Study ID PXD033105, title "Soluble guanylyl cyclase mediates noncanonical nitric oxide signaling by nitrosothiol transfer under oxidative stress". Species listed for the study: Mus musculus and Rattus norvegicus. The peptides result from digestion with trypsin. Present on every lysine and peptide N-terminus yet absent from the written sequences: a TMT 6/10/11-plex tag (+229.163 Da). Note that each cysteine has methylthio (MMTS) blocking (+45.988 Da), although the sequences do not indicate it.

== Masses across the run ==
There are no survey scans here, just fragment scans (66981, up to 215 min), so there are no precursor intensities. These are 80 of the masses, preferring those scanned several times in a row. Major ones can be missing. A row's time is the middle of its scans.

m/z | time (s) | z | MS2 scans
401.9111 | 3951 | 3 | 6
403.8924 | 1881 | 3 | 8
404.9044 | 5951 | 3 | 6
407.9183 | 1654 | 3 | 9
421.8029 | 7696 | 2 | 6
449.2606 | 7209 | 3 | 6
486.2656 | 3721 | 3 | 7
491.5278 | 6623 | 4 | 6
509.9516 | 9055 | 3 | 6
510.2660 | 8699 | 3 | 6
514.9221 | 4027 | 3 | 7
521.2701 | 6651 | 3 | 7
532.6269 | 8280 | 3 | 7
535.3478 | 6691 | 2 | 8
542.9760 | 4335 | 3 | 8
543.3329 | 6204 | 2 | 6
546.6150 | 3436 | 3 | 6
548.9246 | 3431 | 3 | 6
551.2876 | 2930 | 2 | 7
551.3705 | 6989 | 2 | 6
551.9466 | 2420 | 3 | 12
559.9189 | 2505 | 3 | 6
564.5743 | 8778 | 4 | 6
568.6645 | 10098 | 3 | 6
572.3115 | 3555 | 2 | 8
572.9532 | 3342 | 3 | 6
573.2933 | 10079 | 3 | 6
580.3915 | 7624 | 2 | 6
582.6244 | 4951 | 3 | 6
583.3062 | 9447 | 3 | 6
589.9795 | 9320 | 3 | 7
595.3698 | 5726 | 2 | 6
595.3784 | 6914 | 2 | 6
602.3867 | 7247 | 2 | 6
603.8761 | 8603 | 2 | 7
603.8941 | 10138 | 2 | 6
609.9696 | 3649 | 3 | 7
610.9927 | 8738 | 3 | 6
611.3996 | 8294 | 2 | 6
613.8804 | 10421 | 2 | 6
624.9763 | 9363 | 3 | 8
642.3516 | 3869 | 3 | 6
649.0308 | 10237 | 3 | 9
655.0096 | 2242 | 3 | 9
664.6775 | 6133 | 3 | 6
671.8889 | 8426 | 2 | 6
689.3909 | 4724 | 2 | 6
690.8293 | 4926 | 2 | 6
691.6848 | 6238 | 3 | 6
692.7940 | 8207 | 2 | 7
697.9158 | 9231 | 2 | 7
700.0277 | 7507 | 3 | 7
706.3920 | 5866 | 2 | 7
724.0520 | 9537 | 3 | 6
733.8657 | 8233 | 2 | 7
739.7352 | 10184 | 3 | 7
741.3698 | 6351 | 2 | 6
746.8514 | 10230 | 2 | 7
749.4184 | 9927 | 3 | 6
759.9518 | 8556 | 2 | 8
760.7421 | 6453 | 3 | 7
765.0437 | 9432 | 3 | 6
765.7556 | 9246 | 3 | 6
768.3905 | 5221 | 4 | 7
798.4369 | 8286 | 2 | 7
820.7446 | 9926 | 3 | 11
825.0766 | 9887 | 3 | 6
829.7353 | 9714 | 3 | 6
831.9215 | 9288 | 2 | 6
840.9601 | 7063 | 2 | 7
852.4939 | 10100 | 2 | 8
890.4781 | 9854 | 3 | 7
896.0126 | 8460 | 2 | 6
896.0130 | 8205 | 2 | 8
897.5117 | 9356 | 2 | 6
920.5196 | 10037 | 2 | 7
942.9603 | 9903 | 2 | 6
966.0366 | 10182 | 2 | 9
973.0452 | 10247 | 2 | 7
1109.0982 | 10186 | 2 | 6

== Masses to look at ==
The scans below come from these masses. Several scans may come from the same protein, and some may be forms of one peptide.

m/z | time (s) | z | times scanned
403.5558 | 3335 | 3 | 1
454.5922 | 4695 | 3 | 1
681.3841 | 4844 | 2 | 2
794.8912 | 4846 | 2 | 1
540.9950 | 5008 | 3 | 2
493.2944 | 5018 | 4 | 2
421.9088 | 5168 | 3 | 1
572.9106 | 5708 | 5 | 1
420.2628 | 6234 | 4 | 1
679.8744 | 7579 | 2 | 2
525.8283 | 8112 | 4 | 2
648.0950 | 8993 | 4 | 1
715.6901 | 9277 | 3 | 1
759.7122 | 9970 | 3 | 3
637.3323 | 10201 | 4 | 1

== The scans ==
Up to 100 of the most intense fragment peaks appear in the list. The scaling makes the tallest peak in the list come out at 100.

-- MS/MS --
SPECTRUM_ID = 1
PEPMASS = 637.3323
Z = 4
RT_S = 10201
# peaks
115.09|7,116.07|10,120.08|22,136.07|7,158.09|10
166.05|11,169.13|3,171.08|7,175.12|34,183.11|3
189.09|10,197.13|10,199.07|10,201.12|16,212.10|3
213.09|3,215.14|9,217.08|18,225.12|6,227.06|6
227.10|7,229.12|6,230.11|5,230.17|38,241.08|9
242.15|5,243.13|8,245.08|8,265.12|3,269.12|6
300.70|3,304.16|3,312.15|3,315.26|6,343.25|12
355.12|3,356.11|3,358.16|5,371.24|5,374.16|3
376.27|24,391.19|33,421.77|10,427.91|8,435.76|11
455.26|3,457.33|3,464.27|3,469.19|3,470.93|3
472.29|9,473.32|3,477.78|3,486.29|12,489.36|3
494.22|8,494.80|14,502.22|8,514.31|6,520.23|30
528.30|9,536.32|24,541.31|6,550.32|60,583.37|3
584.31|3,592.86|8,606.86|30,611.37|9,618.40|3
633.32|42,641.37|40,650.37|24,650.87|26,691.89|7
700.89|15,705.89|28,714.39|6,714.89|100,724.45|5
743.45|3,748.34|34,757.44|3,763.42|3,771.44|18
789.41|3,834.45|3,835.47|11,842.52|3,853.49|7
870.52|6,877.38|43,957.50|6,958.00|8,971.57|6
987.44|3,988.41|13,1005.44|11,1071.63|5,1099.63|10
Peak identities: {"175.12": "y1 +R", "304.16": "y2 +E", "391.19": "y3 +S", "520.23": "y4 +E", "633.32": "y5 +L", "748.34": "y6 +D", "877.38": "y7 +E", "1005.44": "y8 +Q", "343.25": "b1 +I", "371.24": "b4^2 +REL", "870.52": "b5 +E", "435.76": "b5^2", "971.57": "b6 +T", "486.29": "b6^2", "1099.63": "b7 +Q", "550.32": "b7^2", "606.86": "b8^2 +I", "650.37": "b9^2 +S", "714.89": "b10^2 +E", "771.44": "b11^2 +L", "835.47": "b12^2 +Q", "957.50": "b14^2 +ED", "158.09": "y1-17", "374.16": "y3-17", "502.22": "y4-18", "987.44": "y8-18", "988.41": "y8-17", "494.22": "y8-18^2", "611.37": "b3-17", "724.45": "b4-17", "853.49": "b5-17", "541.31": "b7-18^2", "641.37": "b9-18^2", "705.89": "b10-18^2", "315.26": "a1", "842.52": "a5", "1071.63": "a7", "183.11": "internal IS-18", "189.09": "internal SE-28", "199.07": "internal SE-18", "201.12": "internal IS", "212.10": "internal TQ-18", "215.14": "internal EL-28", "217.08": "internal SE", "225.12": "internal EL-18", "227.06": "internal ED-18", "229.12": "internal DL", "230.11": "internal TQ", "242.15": "internal QI", "243.13": "internal EL", "245.08": "internal ED", "358.16": "internal EDL", "230.17": "whole tag", "650.87": "b9^2 M+1", "958.00": "b14^2 M+1"}
Matches:
#1 IRELETQISELQEDLESER [almost certain, 99%]

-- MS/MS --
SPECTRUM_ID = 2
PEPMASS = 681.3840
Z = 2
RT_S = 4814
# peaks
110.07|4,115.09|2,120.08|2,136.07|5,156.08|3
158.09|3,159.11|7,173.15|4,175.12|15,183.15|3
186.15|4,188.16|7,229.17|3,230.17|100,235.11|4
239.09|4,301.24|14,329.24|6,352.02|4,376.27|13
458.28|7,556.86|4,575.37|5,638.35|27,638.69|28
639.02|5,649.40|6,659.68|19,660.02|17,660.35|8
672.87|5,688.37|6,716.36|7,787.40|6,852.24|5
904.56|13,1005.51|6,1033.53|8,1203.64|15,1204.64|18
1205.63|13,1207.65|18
Peak identities: {"376.27": "y1 +K", "575.37": "y3 +AQ", "1033.53": "y7", "329.24": "b1 +V", "458.28": "b2 +E", "716.36": "b4 +EE", "787.40": "b5 +A", "301.24": "a1", "688.37": "a4", "672.87": "precursor-17^2", "230.17": "whole tag"}
Matches:
#1 VEEEAAQK [almost certain, 98%]

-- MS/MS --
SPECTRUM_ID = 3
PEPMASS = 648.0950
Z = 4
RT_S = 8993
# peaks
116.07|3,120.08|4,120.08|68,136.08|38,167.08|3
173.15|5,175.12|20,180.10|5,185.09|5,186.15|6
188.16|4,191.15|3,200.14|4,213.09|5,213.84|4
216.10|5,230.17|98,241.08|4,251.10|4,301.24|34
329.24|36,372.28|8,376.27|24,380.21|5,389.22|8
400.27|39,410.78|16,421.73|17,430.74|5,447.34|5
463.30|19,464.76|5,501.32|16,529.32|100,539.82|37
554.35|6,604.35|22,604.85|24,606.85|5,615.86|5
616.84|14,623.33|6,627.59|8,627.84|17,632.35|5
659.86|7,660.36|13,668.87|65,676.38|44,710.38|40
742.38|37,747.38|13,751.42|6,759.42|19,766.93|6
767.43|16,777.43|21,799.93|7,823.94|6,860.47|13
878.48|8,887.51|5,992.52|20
Peak identities: {"376.27": "y1 +K", "463.30": "y2 +S", "410.78": "y3^2 +K", "539.82": "y5^2 +EE", "604.35": "y6^2 +E", "668.87": "y7^2 +E", "742.38": "y8^2 +M(+15.99)", "329.24": "b1 +V", "400.27": "b2 +A", "529.32": "b3 +E", "676.38": "b4 +F", "777.43": "b5 +T", "878.48": "b6 +T", "992.52": "b7 +N", "659.86": "y7-18^2", "710.38": "y8-64^2", "759.42": "b5-18", "860.47": "b6-18", "301.24": "a1", "372.28": "a2", "501.32": "a3", "216.10": "internal TN", "120.08": "imm F", "230.17": "whole tag", "604.85": "y6^2 M+1", "660.36": "y7-18^2 M+1"}
Matches:
#1 VAEFTTNLM(+15.99)EEEEKSK selected as M+1 [more likely than not, 80%]
#2 VAEFTTDLM(+15.99)EEEEKSK [less likely, 10%]

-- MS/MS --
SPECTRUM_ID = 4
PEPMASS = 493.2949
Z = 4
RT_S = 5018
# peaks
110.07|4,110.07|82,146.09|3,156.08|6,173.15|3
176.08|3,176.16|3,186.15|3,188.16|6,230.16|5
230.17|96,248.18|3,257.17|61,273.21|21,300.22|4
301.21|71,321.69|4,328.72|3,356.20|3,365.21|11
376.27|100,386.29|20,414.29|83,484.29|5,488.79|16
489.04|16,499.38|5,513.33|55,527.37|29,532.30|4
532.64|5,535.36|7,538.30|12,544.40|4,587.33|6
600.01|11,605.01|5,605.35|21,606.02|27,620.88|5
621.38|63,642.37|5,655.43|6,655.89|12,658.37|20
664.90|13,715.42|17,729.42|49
Peak identities: {"376.27": "y1 +K", "513.33": "y2 +H", "257.17": "y2^2", "642.37": "y3 +E", "321.69": "y3^2", "365.21": "y4^2 +S", "658.37": "y8^2", "301.21": "b1 +A", "414.29": "b2 +L", "527.37": "b3 +L", "655.43": "b4 +Q", "535.36": "b6^2 +GK", "621.38": "b8^2 +GD", "664.90": "b9^2 +S", "532.30": "b11^3 +EH", "356.20": "y4-18^2", "655.89": "b9-18^2", "273.21": "a1", "386.29": "a2", "499.38": "a3", "488.79": "precursor-18^4", "489.04": "precursor-17^4", "587.33": "internal GKGD", "110.07": "imm H", "230.17": "whole tag", "532.64": "b11^3 M+1"}
Matches:
#1 ALLQGKGDSEHK [almost certain, 99%]

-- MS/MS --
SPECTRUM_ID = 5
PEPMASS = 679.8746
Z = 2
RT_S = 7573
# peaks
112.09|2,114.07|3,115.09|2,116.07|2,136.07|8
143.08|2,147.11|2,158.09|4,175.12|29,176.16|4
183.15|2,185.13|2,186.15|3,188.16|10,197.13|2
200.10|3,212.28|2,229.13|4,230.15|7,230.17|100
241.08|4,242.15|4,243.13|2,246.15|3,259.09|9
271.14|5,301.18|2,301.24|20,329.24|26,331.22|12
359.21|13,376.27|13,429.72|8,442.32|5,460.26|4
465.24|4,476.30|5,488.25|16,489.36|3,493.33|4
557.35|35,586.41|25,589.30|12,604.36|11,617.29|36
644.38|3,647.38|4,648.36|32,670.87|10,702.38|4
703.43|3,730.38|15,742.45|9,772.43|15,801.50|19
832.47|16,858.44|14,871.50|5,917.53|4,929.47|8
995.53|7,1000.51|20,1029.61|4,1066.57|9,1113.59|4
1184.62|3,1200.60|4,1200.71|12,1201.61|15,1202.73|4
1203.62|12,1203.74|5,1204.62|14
Peak identities: {"175.12": "y1 +R", "246.15": "y2 +A", "742.45": "y7", "871.50": "y8 +E", "359.21": "b1 +E", "488.25": "b2 +E", "617.29": "b3 +E", "730.38": "b4 +L", "858.44": "b5 +Q", "929.47": "b6 +A", "1000.51": "b7 +A", "1113.59": "b8 +L", "1184.62": "b9 +A", "158.09": "y1-17", "229.13": "y2-17", "331.22": "a1", "460.26": "a2", "589.30": "a3", "702.38": "a4", "670.87": "precursor-18^2", "271.14": "internal QAA", "112.09": "imm R-17", "230.17": "whole tag"}
Matches:
#1 EEELQAALAR [almost certain, 99%]
Probably co-isolated: VLDSGAPIK (2+), giving y1 376.27, b2 442.32, y2 489.36, b3 557.35, y3 586.41, b4 644.38, b6 772.43, y6 801.50, y8 1029.61

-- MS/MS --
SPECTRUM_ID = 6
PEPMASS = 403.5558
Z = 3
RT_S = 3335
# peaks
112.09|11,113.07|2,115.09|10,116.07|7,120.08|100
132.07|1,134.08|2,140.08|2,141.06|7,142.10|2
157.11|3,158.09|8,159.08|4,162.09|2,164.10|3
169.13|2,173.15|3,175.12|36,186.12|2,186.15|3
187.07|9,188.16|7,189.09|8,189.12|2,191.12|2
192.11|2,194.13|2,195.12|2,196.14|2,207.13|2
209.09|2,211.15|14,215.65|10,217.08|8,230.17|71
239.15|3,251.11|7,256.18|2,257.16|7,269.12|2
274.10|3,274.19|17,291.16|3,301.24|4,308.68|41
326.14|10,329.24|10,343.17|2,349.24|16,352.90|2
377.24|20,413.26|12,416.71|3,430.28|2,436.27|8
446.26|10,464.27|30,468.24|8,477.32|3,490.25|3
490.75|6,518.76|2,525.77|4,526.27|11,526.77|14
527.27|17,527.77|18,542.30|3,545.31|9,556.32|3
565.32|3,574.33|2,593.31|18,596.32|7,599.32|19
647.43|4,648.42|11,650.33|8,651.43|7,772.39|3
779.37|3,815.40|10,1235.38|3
Peak identities: {"175.12": "y1 +R", "274.19": "y2 +V", "430.28": "y3 +R", "215.65": "y3^2", "308.68": "y5^2 +GE", "416.71": "y7^2 +SE", "377.24": "b1 +F", "464.27": "b2 +S", "593.31": "b3 +E", "650.33": "b4 +G", "779.37": "b5 +E", "468.24": "b6^2 +R", "157.11": "y1-18", "158.09": "y1-17", "256.18": "y2-18", "257.16": "y2-17", "413.26": "y3-17", "207.13": "y3-17^2", "542.30": "y4-17", "599.32": "y5-17", "815.40": "y7-17", "446.26": "b2-18", "349.24": "a1", "436.27": "a2", "565.32": "a3", "159.08": "internal EG-28", "187.07": "internal EG", "189.09": "internal SE-28", "217.08": "internal SE", "274.10": "internal SEG", "343.17": "internal GER", "112.09": "imm R-17", "120.08": "imm F", "230.17": "whole tag"}
Matches:
#1 FSEGERVR [almost certain, 99%]

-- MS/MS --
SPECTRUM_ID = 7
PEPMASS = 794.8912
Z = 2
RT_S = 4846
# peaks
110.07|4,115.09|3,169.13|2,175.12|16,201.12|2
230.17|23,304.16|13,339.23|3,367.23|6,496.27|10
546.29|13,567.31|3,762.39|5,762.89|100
Peak identities: {"175.12": "y1 +R", "304.16": "y2 +E", "546.29": "y4 +LE", "367.23": "b1 +H", "496.27": "b2 +E", "567.31": "b3 +A", "339.23": "a1", "762.89": "precursor-64^2", "110.07": "imm H", "230.17": "whole tag"}
Matches:
#1 HEAM(+15.99)ITDLEER [almost certain, 99%]

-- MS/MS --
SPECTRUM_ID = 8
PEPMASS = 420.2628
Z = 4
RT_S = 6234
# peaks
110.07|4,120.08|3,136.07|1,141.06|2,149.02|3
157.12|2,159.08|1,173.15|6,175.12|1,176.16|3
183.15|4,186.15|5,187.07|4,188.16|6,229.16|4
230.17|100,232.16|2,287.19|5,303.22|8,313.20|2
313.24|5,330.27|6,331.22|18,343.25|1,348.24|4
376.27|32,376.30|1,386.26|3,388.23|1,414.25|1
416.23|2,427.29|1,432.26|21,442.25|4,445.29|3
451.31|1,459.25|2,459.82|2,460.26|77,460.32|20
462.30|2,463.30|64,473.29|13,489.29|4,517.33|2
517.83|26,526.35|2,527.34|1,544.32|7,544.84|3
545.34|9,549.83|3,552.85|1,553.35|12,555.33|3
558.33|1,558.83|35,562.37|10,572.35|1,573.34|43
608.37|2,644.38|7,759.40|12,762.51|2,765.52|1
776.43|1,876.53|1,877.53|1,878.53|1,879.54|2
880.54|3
Peak identities: {"376.27": "y1 +K", "463.30": "y2 +S", "232.16": "y2^2", "562.37": "y3 +V", "460.32": "y4^2 +K", "517.83": "y5^2 +D", "553.35": "y6^2 +A", "331.22": "b1 +T", "460.26": "b2 +E", "573.34": "b3 +L", "644.38": "b4 +A", "759.40": "b5 +D", "558.83": "b6^2 +K", "608.37": "b7^2 +V", "445.29": "y2-18", "451.31": "y4-18^2", "544.84": "y6-17^2", "442.25": "b2-18", "555.33": "b3-18", "549.83": "b6-18^2", "303.22": "a1", "432.26": "a2", "545.34": "a3", "159.08": "internal AD-28", "187.07": "internal AD", "473.29": "internal DK", "544.32": "internal ADK", "572.35": "internal DKV", "230.17": "whole tag"}
Matches:
#1 TELADKVSK [almost certain, 99%]

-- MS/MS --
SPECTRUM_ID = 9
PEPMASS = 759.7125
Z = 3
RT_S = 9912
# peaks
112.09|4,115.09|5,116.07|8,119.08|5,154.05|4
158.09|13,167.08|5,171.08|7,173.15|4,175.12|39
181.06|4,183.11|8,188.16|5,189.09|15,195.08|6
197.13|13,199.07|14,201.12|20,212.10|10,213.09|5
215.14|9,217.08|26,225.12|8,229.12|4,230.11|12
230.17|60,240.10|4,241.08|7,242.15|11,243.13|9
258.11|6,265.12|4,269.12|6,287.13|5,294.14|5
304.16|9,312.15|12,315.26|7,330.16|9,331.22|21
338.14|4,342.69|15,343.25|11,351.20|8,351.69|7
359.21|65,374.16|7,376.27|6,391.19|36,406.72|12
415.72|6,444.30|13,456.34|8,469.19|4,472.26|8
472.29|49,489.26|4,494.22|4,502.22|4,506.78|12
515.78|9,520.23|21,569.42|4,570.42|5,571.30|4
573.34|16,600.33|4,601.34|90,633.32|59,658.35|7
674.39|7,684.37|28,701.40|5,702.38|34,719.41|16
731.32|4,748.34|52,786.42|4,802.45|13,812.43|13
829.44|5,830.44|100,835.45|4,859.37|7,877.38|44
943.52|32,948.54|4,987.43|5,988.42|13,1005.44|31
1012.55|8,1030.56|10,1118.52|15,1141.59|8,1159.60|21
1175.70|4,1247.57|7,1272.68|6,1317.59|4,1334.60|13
Compared with scan 1, this peptide measures about 269.18 Da lighter. The peaks in common include that scan's y1, y2, y3, y4, y5, y6, y7 and y8. Moved by the same mass: that scan's b5 to 601.34 (b3 here), b6 to 702.38 (b4 here), b7 to 830.44 (b5 here).
Peak identities: {"175.12": "y1 +R", "304.16": "y2 +E", "391.19": "y3 +S", "520.23": "y4 +E", "633.32": "y5 +L", "748.34": "y6 +D", "877.38": "y7 +E", "1005.44": "y8 +Q", "1118.52": "y9 +L", "1247.57": "y10 +E", "1334.60": "y11 +S", "359.21": "b1 +E", "472.29": "b2 +L", "601.34": "b3 +E", "702.38": "b4 +T", "830.44": "b5 +Q", "943.52": "b6 +I", "1030.56": "b7 +S", "1159.60": "b8 +E", "1272.68": "b9 +L", "158.09": "y1-17", "287.13": "y2-17", "374.16": "y3-17", "502.22": "y4-18", "731.32": "y6-17", "859.37": "y7-18", "987.43": "y8-18", "988.42": "y8-17", "494.22": "y8-18^2", "684.37": "b4-18", "812.43": "b5-18", "1012.55": "b7-18", "1141.59": "b8-18", "331.22": "a1", "444.30": "a2", "573.34": "a3", "674.39": "a4", "802.45": "a5", "183.11": "internal IS-18", "189.09": "internal SE-28", "199.07": "internal SE-18", "201.12": "internal IS", "212.10": "internal TQ-18", "215.14": "internal LE-28", "217.08": "internal SE", "225.12": "internal LE-18", "229.12": "internal DL", "230.11": "internal TQ", "240.10": "internal QE-18", "242.15": "internal QI", "243.13": "internal LE", "258.11": "internal QE", "312.15": "internal ISE-18", "330.16": "internal ISE", "112.09": "imm R-17", "230.17": "whole tag"}
Matches:
#1 ELETQISELQEDLESER [almost certain, 99%]

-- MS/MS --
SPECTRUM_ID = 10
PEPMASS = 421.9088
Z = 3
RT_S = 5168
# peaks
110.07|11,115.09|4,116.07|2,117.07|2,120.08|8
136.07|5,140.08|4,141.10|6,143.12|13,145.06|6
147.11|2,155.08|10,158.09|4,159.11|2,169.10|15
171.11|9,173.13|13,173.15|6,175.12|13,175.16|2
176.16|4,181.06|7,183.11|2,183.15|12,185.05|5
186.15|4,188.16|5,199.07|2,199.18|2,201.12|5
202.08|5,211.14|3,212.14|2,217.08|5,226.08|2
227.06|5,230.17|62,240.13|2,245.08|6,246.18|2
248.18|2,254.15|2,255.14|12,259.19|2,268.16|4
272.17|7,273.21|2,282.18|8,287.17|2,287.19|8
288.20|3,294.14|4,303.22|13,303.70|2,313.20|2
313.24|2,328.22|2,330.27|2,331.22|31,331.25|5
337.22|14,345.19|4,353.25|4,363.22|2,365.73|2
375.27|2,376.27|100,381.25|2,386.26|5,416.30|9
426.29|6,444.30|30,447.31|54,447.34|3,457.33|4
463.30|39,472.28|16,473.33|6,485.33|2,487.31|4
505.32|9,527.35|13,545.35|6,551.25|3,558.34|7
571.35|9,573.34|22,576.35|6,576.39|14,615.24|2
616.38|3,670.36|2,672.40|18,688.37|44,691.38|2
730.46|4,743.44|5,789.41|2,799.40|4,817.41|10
Peak identities: {"376.27": "y1 +K", "447.31": "y2 +A", "576.35": "y3 +E", "691.38": "y4 +D", "331.22": "b1 +T", "444.30": "b2 +L", "573.34": "b3 +E", "688.37": "b4 +D", "817.41": "b5 +E", "558.34": "y3-18", "426.29": "b2-18", "670.36": "b4-18", "799.40": "b5-18", "303.22": "a1", "416.30": "a2", "545.35": "a3", "789.41": "a5", "230.17": "whole tag"}
Matches:
#1 TLEDEAK [almost certain, 99%]

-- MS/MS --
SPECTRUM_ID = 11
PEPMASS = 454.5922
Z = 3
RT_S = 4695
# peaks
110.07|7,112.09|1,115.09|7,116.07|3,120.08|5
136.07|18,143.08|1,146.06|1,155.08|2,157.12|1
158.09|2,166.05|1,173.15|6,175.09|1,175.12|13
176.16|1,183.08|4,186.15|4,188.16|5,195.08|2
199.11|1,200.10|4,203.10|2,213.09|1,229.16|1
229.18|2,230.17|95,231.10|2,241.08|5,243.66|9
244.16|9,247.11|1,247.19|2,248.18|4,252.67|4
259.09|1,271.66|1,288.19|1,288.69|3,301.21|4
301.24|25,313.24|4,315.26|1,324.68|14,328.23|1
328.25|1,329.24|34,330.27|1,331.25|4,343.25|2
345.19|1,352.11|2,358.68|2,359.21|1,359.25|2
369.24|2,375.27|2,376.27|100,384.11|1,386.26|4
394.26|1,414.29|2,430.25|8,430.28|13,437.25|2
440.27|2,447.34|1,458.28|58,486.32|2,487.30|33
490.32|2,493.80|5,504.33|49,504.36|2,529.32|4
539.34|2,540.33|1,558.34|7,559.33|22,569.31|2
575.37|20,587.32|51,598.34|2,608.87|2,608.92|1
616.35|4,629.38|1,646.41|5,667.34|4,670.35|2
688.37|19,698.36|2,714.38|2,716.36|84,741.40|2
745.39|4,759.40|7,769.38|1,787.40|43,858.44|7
Same neutral mass as scan 2, in a different charge state, but 2 min earlier. Recurring here: that scan's b1, b2, b4, b5, y1 and y3.
Peak identities: {"376.27": "y1 +K", "504.33": "y2 +Q", "252.67": "y2^2", "575.37": "y3 +A", "288.19": "y3^2", "646.41": "y4 +A", "329.24": "b1 +V", "458.28": "b2 +E", "587.32": "b3 +E", "716.36": "b4 +E", "787.40": "b5 +A", "858.44": "b6 +A", "359.25": "y1-17", "486.32": "y2-18", "487.30": "y2-17", "244.16": "y2-17^2", "558.34": "y3-17", "629.38": "y4-17", "440.27": "b2-18", "569.31": "b3-18", "698.36": "b4-18", "769.38": "b5-18", "301.24": "a1", "430.28": "a2", "559.33": "a3", "688.37": "a4", "759.40": "a5", "115.09": "internal AA-28", "143.08": "internal AA", "200.10": "internal AQ", "231.10": "internal EE-28", "241.08": "internal EE-18", "259.09": "internal EE", "230.17": "whole tag"}
Matches:
#1 VEEEAAQK [almost certain, 99%]

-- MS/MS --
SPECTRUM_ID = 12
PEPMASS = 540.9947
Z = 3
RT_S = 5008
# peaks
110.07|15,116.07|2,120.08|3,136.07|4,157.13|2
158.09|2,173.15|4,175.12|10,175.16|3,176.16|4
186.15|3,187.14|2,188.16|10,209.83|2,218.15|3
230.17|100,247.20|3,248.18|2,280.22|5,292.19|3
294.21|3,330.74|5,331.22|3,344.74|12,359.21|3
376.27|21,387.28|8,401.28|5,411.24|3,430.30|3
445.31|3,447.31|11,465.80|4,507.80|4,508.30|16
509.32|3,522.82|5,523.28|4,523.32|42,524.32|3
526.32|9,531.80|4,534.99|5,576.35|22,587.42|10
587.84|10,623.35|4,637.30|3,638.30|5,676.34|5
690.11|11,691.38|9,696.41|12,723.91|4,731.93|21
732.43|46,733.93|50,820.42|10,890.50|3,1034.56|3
Against scan 10, this peptide measures about 357.26 Da heavier. Recurring here: that scan's y1, y2, y3 and y4.
Peak identities: {"376.27": "y1 +K", "447.31": "y2 +A", "576.35": "y3 +E", "691.38": "y4 +D", "820.42": "y5 +E", "1034.56": "y7 +TL", "587.42": "b1 +K", "294.21": "b1^2", "344.74": "b2^2 +T", "401.28": "b3^2 +L", "465.80": "b4^2 +E", "523.32": "b5^2 +D", "587.84": "b6^2 +E", "623.35": "b7^2 +A", "534.99": "precursor-18^3", "230.17": "whole tag"}
Matches:
#1 KTLEDEAK [almost certain, 99%]

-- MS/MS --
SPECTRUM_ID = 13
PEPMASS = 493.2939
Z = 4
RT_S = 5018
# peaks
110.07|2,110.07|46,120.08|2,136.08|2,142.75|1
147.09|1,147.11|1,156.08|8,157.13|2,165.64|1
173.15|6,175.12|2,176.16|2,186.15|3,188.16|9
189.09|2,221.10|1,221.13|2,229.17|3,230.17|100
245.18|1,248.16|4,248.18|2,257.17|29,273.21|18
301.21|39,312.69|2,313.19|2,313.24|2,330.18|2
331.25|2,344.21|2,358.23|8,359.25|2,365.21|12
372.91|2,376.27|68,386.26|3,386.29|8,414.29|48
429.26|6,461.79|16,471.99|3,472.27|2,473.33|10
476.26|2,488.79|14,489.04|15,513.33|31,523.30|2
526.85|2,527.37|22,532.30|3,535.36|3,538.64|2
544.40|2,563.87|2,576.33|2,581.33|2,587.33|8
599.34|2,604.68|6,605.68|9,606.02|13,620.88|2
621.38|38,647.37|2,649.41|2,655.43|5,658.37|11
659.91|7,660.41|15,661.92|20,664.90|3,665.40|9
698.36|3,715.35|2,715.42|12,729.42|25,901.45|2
Same precursor as scan 4 and at about the same time. Recurring here: scan 4's b8^2, b9^2, b11^3, y1, y2, y2^2, y4^2 and y8^2.
Peak identities: {"376.27": "y1 +K", "513.33": "y2 +H", "257.17": "y2^2", "365.21": "y4^2 +SE", "901.45": "y6 +GD", "658.37": "y8^2 +GK", "301.21": "b1 +A", "414.29": "b2 +L", "527.37": "b3 +L", "655.43": "b4 +Q", "535.36": "b6^2 +GK", "563.87": "b7^2 +G", "621.38": "b8^2 +D", "664.90": "b9^2 +S", "532.30": "b11^3 +EH", "359.25": "y1-17", "312.69": "y3-18^2", "526.85": "b6-17^2", "273.21": "a1", "386.29": "a2", "488.79": "precursor-18^4", "489.04": "precursor-17^4", "587.33": "internal GKGD", "110.07": "imm H", "230.17": "whole tag"}
Matches:
#1 ALLQGKGDSEHK [almost certain, 99%]

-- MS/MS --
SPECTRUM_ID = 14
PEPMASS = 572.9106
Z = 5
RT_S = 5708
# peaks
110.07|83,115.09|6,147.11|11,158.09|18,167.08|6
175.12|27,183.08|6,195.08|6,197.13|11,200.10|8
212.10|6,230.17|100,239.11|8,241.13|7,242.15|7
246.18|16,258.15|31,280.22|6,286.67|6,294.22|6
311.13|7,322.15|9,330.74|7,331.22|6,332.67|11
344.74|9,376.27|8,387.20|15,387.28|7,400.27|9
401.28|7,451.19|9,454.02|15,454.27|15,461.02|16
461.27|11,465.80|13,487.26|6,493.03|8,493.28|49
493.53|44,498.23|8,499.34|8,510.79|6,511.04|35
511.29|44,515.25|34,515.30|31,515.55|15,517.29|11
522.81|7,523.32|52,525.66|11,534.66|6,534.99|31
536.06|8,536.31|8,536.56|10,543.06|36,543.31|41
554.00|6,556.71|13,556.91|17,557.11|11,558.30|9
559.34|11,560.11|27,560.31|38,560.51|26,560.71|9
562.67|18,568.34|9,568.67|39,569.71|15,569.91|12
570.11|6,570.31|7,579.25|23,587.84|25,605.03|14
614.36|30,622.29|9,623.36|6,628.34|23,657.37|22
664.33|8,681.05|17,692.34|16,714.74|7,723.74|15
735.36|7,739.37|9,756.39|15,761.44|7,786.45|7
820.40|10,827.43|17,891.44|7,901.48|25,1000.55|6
Relative to scan 12, the neutral mass is about 1239.55 Da heavier. Shared peaks include scan 12's b1^2, b2^2, b3^2, b4^2, b5^2, b6^2 and b7^2.
Peak identities: {"175.12": "y1 +R", "322.15": "y2 +M(+15.99)", "451.19": "y3 +E", "579.25": "y4 +Q", "692.34": "y5 +I", "820.40": "y6 +Q", "891.44": "y7 +A", "294.22": "b1^2 +K", "344.74": "b2^2 +T", "401.28": "b3^2 +L", "465.80": "b4^2 +E", "523.32": "b5^2 +D", "587.84": "b6^2 +E", "623.36": "b7^2 +A", "534.99": "b8^3 +K", "568.67": "b9^3 +T", "614.36": "b10^3 +H", "657.37": "b11^3 +E", "681.05": "b12^3 +A", "723.74": "b13^3 +Q", "761.44": "b14^3 +I", "158.09": "y1-17", "258.15": "y2-64", "387.20": "y3-64", "515.25": "y4-64", "628.34": "y5-64", "756.39": "y6-64", "827.43": "y7-64", "560.11": "precursor-64^5", "110.07": "imm H", "230.17": "whole tag", "560.31": "precursor-64^5 M+1", "560.51": "precursor-64^5 M+2", "560.71": "precursor-64^5 M+3"}
Matches:
#1 KTLEDEAKTHEAQIQEM(+15.99)R [almost certain, 99%]

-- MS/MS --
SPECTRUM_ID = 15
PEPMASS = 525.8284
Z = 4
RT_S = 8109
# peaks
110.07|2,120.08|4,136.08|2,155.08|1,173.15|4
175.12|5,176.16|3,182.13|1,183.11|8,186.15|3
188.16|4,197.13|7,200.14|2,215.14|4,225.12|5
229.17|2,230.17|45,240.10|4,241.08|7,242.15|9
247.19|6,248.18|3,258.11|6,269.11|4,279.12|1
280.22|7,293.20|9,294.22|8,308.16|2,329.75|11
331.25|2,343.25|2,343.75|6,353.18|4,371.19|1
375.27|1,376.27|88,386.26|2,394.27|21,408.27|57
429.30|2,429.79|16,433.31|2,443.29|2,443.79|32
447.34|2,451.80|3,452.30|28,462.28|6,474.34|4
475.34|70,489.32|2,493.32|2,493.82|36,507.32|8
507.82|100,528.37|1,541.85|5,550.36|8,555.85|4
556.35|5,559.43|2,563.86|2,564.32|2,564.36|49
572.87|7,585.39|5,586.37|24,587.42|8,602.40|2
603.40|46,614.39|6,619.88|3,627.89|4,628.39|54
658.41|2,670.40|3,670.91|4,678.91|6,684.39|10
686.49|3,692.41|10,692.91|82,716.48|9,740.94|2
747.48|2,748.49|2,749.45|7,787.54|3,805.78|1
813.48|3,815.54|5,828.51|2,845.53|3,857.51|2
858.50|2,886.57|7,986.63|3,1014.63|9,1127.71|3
Peak identities: {"376.27": "y1 +K", "475.34": "y2 +V", "603.40": "y3 +Q", "716.48": "y4 +L", "845.53": "y5 +E", "587.42": "b1 +K", "294.22": "b1^2", "686.49": "b2 +V", "343.75": "b2^2", "815.54": "b3 +E", "408.27": "b3^2", "886.57": "b4 +A", "443.79": "b4^2", "1014.63": "b5 +Q", "507.82": "b5^2", "1127.71": "b6 +L", "564.36": "b6^2", "628.39": "b7^2 +Q", "692.91": "b8^2 +E", "749.45": "b9^2 +L", "813.48": "b10^2 +Q", "585.39": "y3-18", "586.37": "y3-17", "555.85": "b6-17^2", "619.88": "b7-17^2", "684.39": "b8-17^2", "740.94": "b9-17^2", "559.43": "a1", "787.54": "a3", "986.63": "a5", "240.10": "internal QE-18", "242.15": "internal QL", "258.11": "internal QE", "353.18": "internal LQE-18", "371.19": "internal LQE", "230.17": "whole tag", "556.35": "b6-17^2 M+1"}
Matches:
#1 KVEAQLQELQVK [almost certain, 99%]

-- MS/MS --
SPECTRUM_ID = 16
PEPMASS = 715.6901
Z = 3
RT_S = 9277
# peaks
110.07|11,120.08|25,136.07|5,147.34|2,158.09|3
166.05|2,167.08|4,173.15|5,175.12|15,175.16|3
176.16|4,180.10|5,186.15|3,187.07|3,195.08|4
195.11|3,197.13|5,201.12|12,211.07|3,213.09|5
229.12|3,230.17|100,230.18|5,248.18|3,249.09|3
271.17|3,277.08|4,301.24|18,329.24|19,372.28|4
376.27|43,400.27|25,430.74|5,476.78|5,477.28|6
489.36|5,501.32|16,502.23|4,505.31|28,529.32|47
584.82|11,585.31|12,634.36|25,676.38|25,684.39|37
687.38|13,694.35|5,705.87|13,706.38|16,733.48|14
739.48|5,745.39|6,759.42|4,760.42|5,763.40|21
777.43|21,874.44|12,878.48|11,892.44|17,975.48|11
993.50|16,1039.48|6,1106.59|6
Peak identities: {"376.27": "y1 +K", "505.31": "y2 +E", "634.36": "y3 +E", "763.40": "y4 +E", "892.44": "y5 +E", "1039.48": "y6 +M(+15.99)", "329.24": "b1 +V", "400.27": "b2 +A", "529.32": "b3 +E", "676.38": "b4 +F", "777.43": "b5 +T", "878.48": "b6 +T", "993.50": "b7 +D", "1106.59": "b8 +L", "745.39": "y4-18", "874.44": "y5-18", "975.48": "y6-64", "759.42": "b5-18", "301.24": "a1", "372.28": "a2", "501.32": "a3", "694.35": "precursor-64^3", "201.12": "internal DL-28", "229.12": "internal DL", "249.09": "internal M(+15.99)E-28", "277.08": "internal M(+15.99)E", "120.08": "imm F", "230.17": "whole tag"}
Matches:
#1 VAEFTTDLM(+15.99)EEEEK [almost certain, 99%]

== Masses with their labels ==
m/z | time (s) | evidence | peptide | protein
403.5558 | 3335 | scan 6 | FSEGERVR | Myh9
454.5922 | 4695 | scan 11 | VEEEAAQK | Myh9
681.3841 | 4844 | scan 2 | VEEEAAQK | Myh9
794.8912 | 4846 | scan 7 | HEAM(+15.99)ITDLEER | Myh9
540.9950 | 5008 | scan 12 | KTLEDEAK | Myh9
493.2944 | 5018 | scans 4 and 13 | ALLQGKGDSEHK | Myh9
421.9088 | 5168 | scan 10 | TLEDEAK | Myh9
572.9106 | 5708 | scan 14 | KTLEDEAKTHEAQIQEM(+15.99)R | Myh9
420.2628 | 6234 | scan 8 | TELADKVSK | Myh9
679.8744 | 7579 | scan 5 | EEELQAALAR | Myh9 (or a close relative)
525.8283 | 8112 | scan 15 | KVEAQLQELQVK | Myh9
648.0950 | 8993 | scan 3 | VAEFTTNLM(+15.99)EEEEKSK selected as M+1 (uncertain) | -
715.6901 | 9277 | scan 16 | VAEFTTDLM(+15.99)EEEEK | Myh9
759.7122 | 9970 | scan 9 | ELETQISELQEDLESER | Myh9
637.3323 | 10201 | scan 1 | IRELETQISELQEDLESER | Myh9

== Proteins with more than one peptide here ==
- Scans 1, 2, 4, 5, 6, 7, 8, 9, 10, 11, 12, 13, 14, 15 and 16: 13 peptides of Myosin-9 (Myh9, Q62812, Rattus norvegicus). These scans cover residues 1001-1014, 1025-1035, 1082-1099, 1106-1124, 1174-1191, 1235-1246 and 1249-1277 of its 1961 residues. 1 of the peptides could also come from a close relative.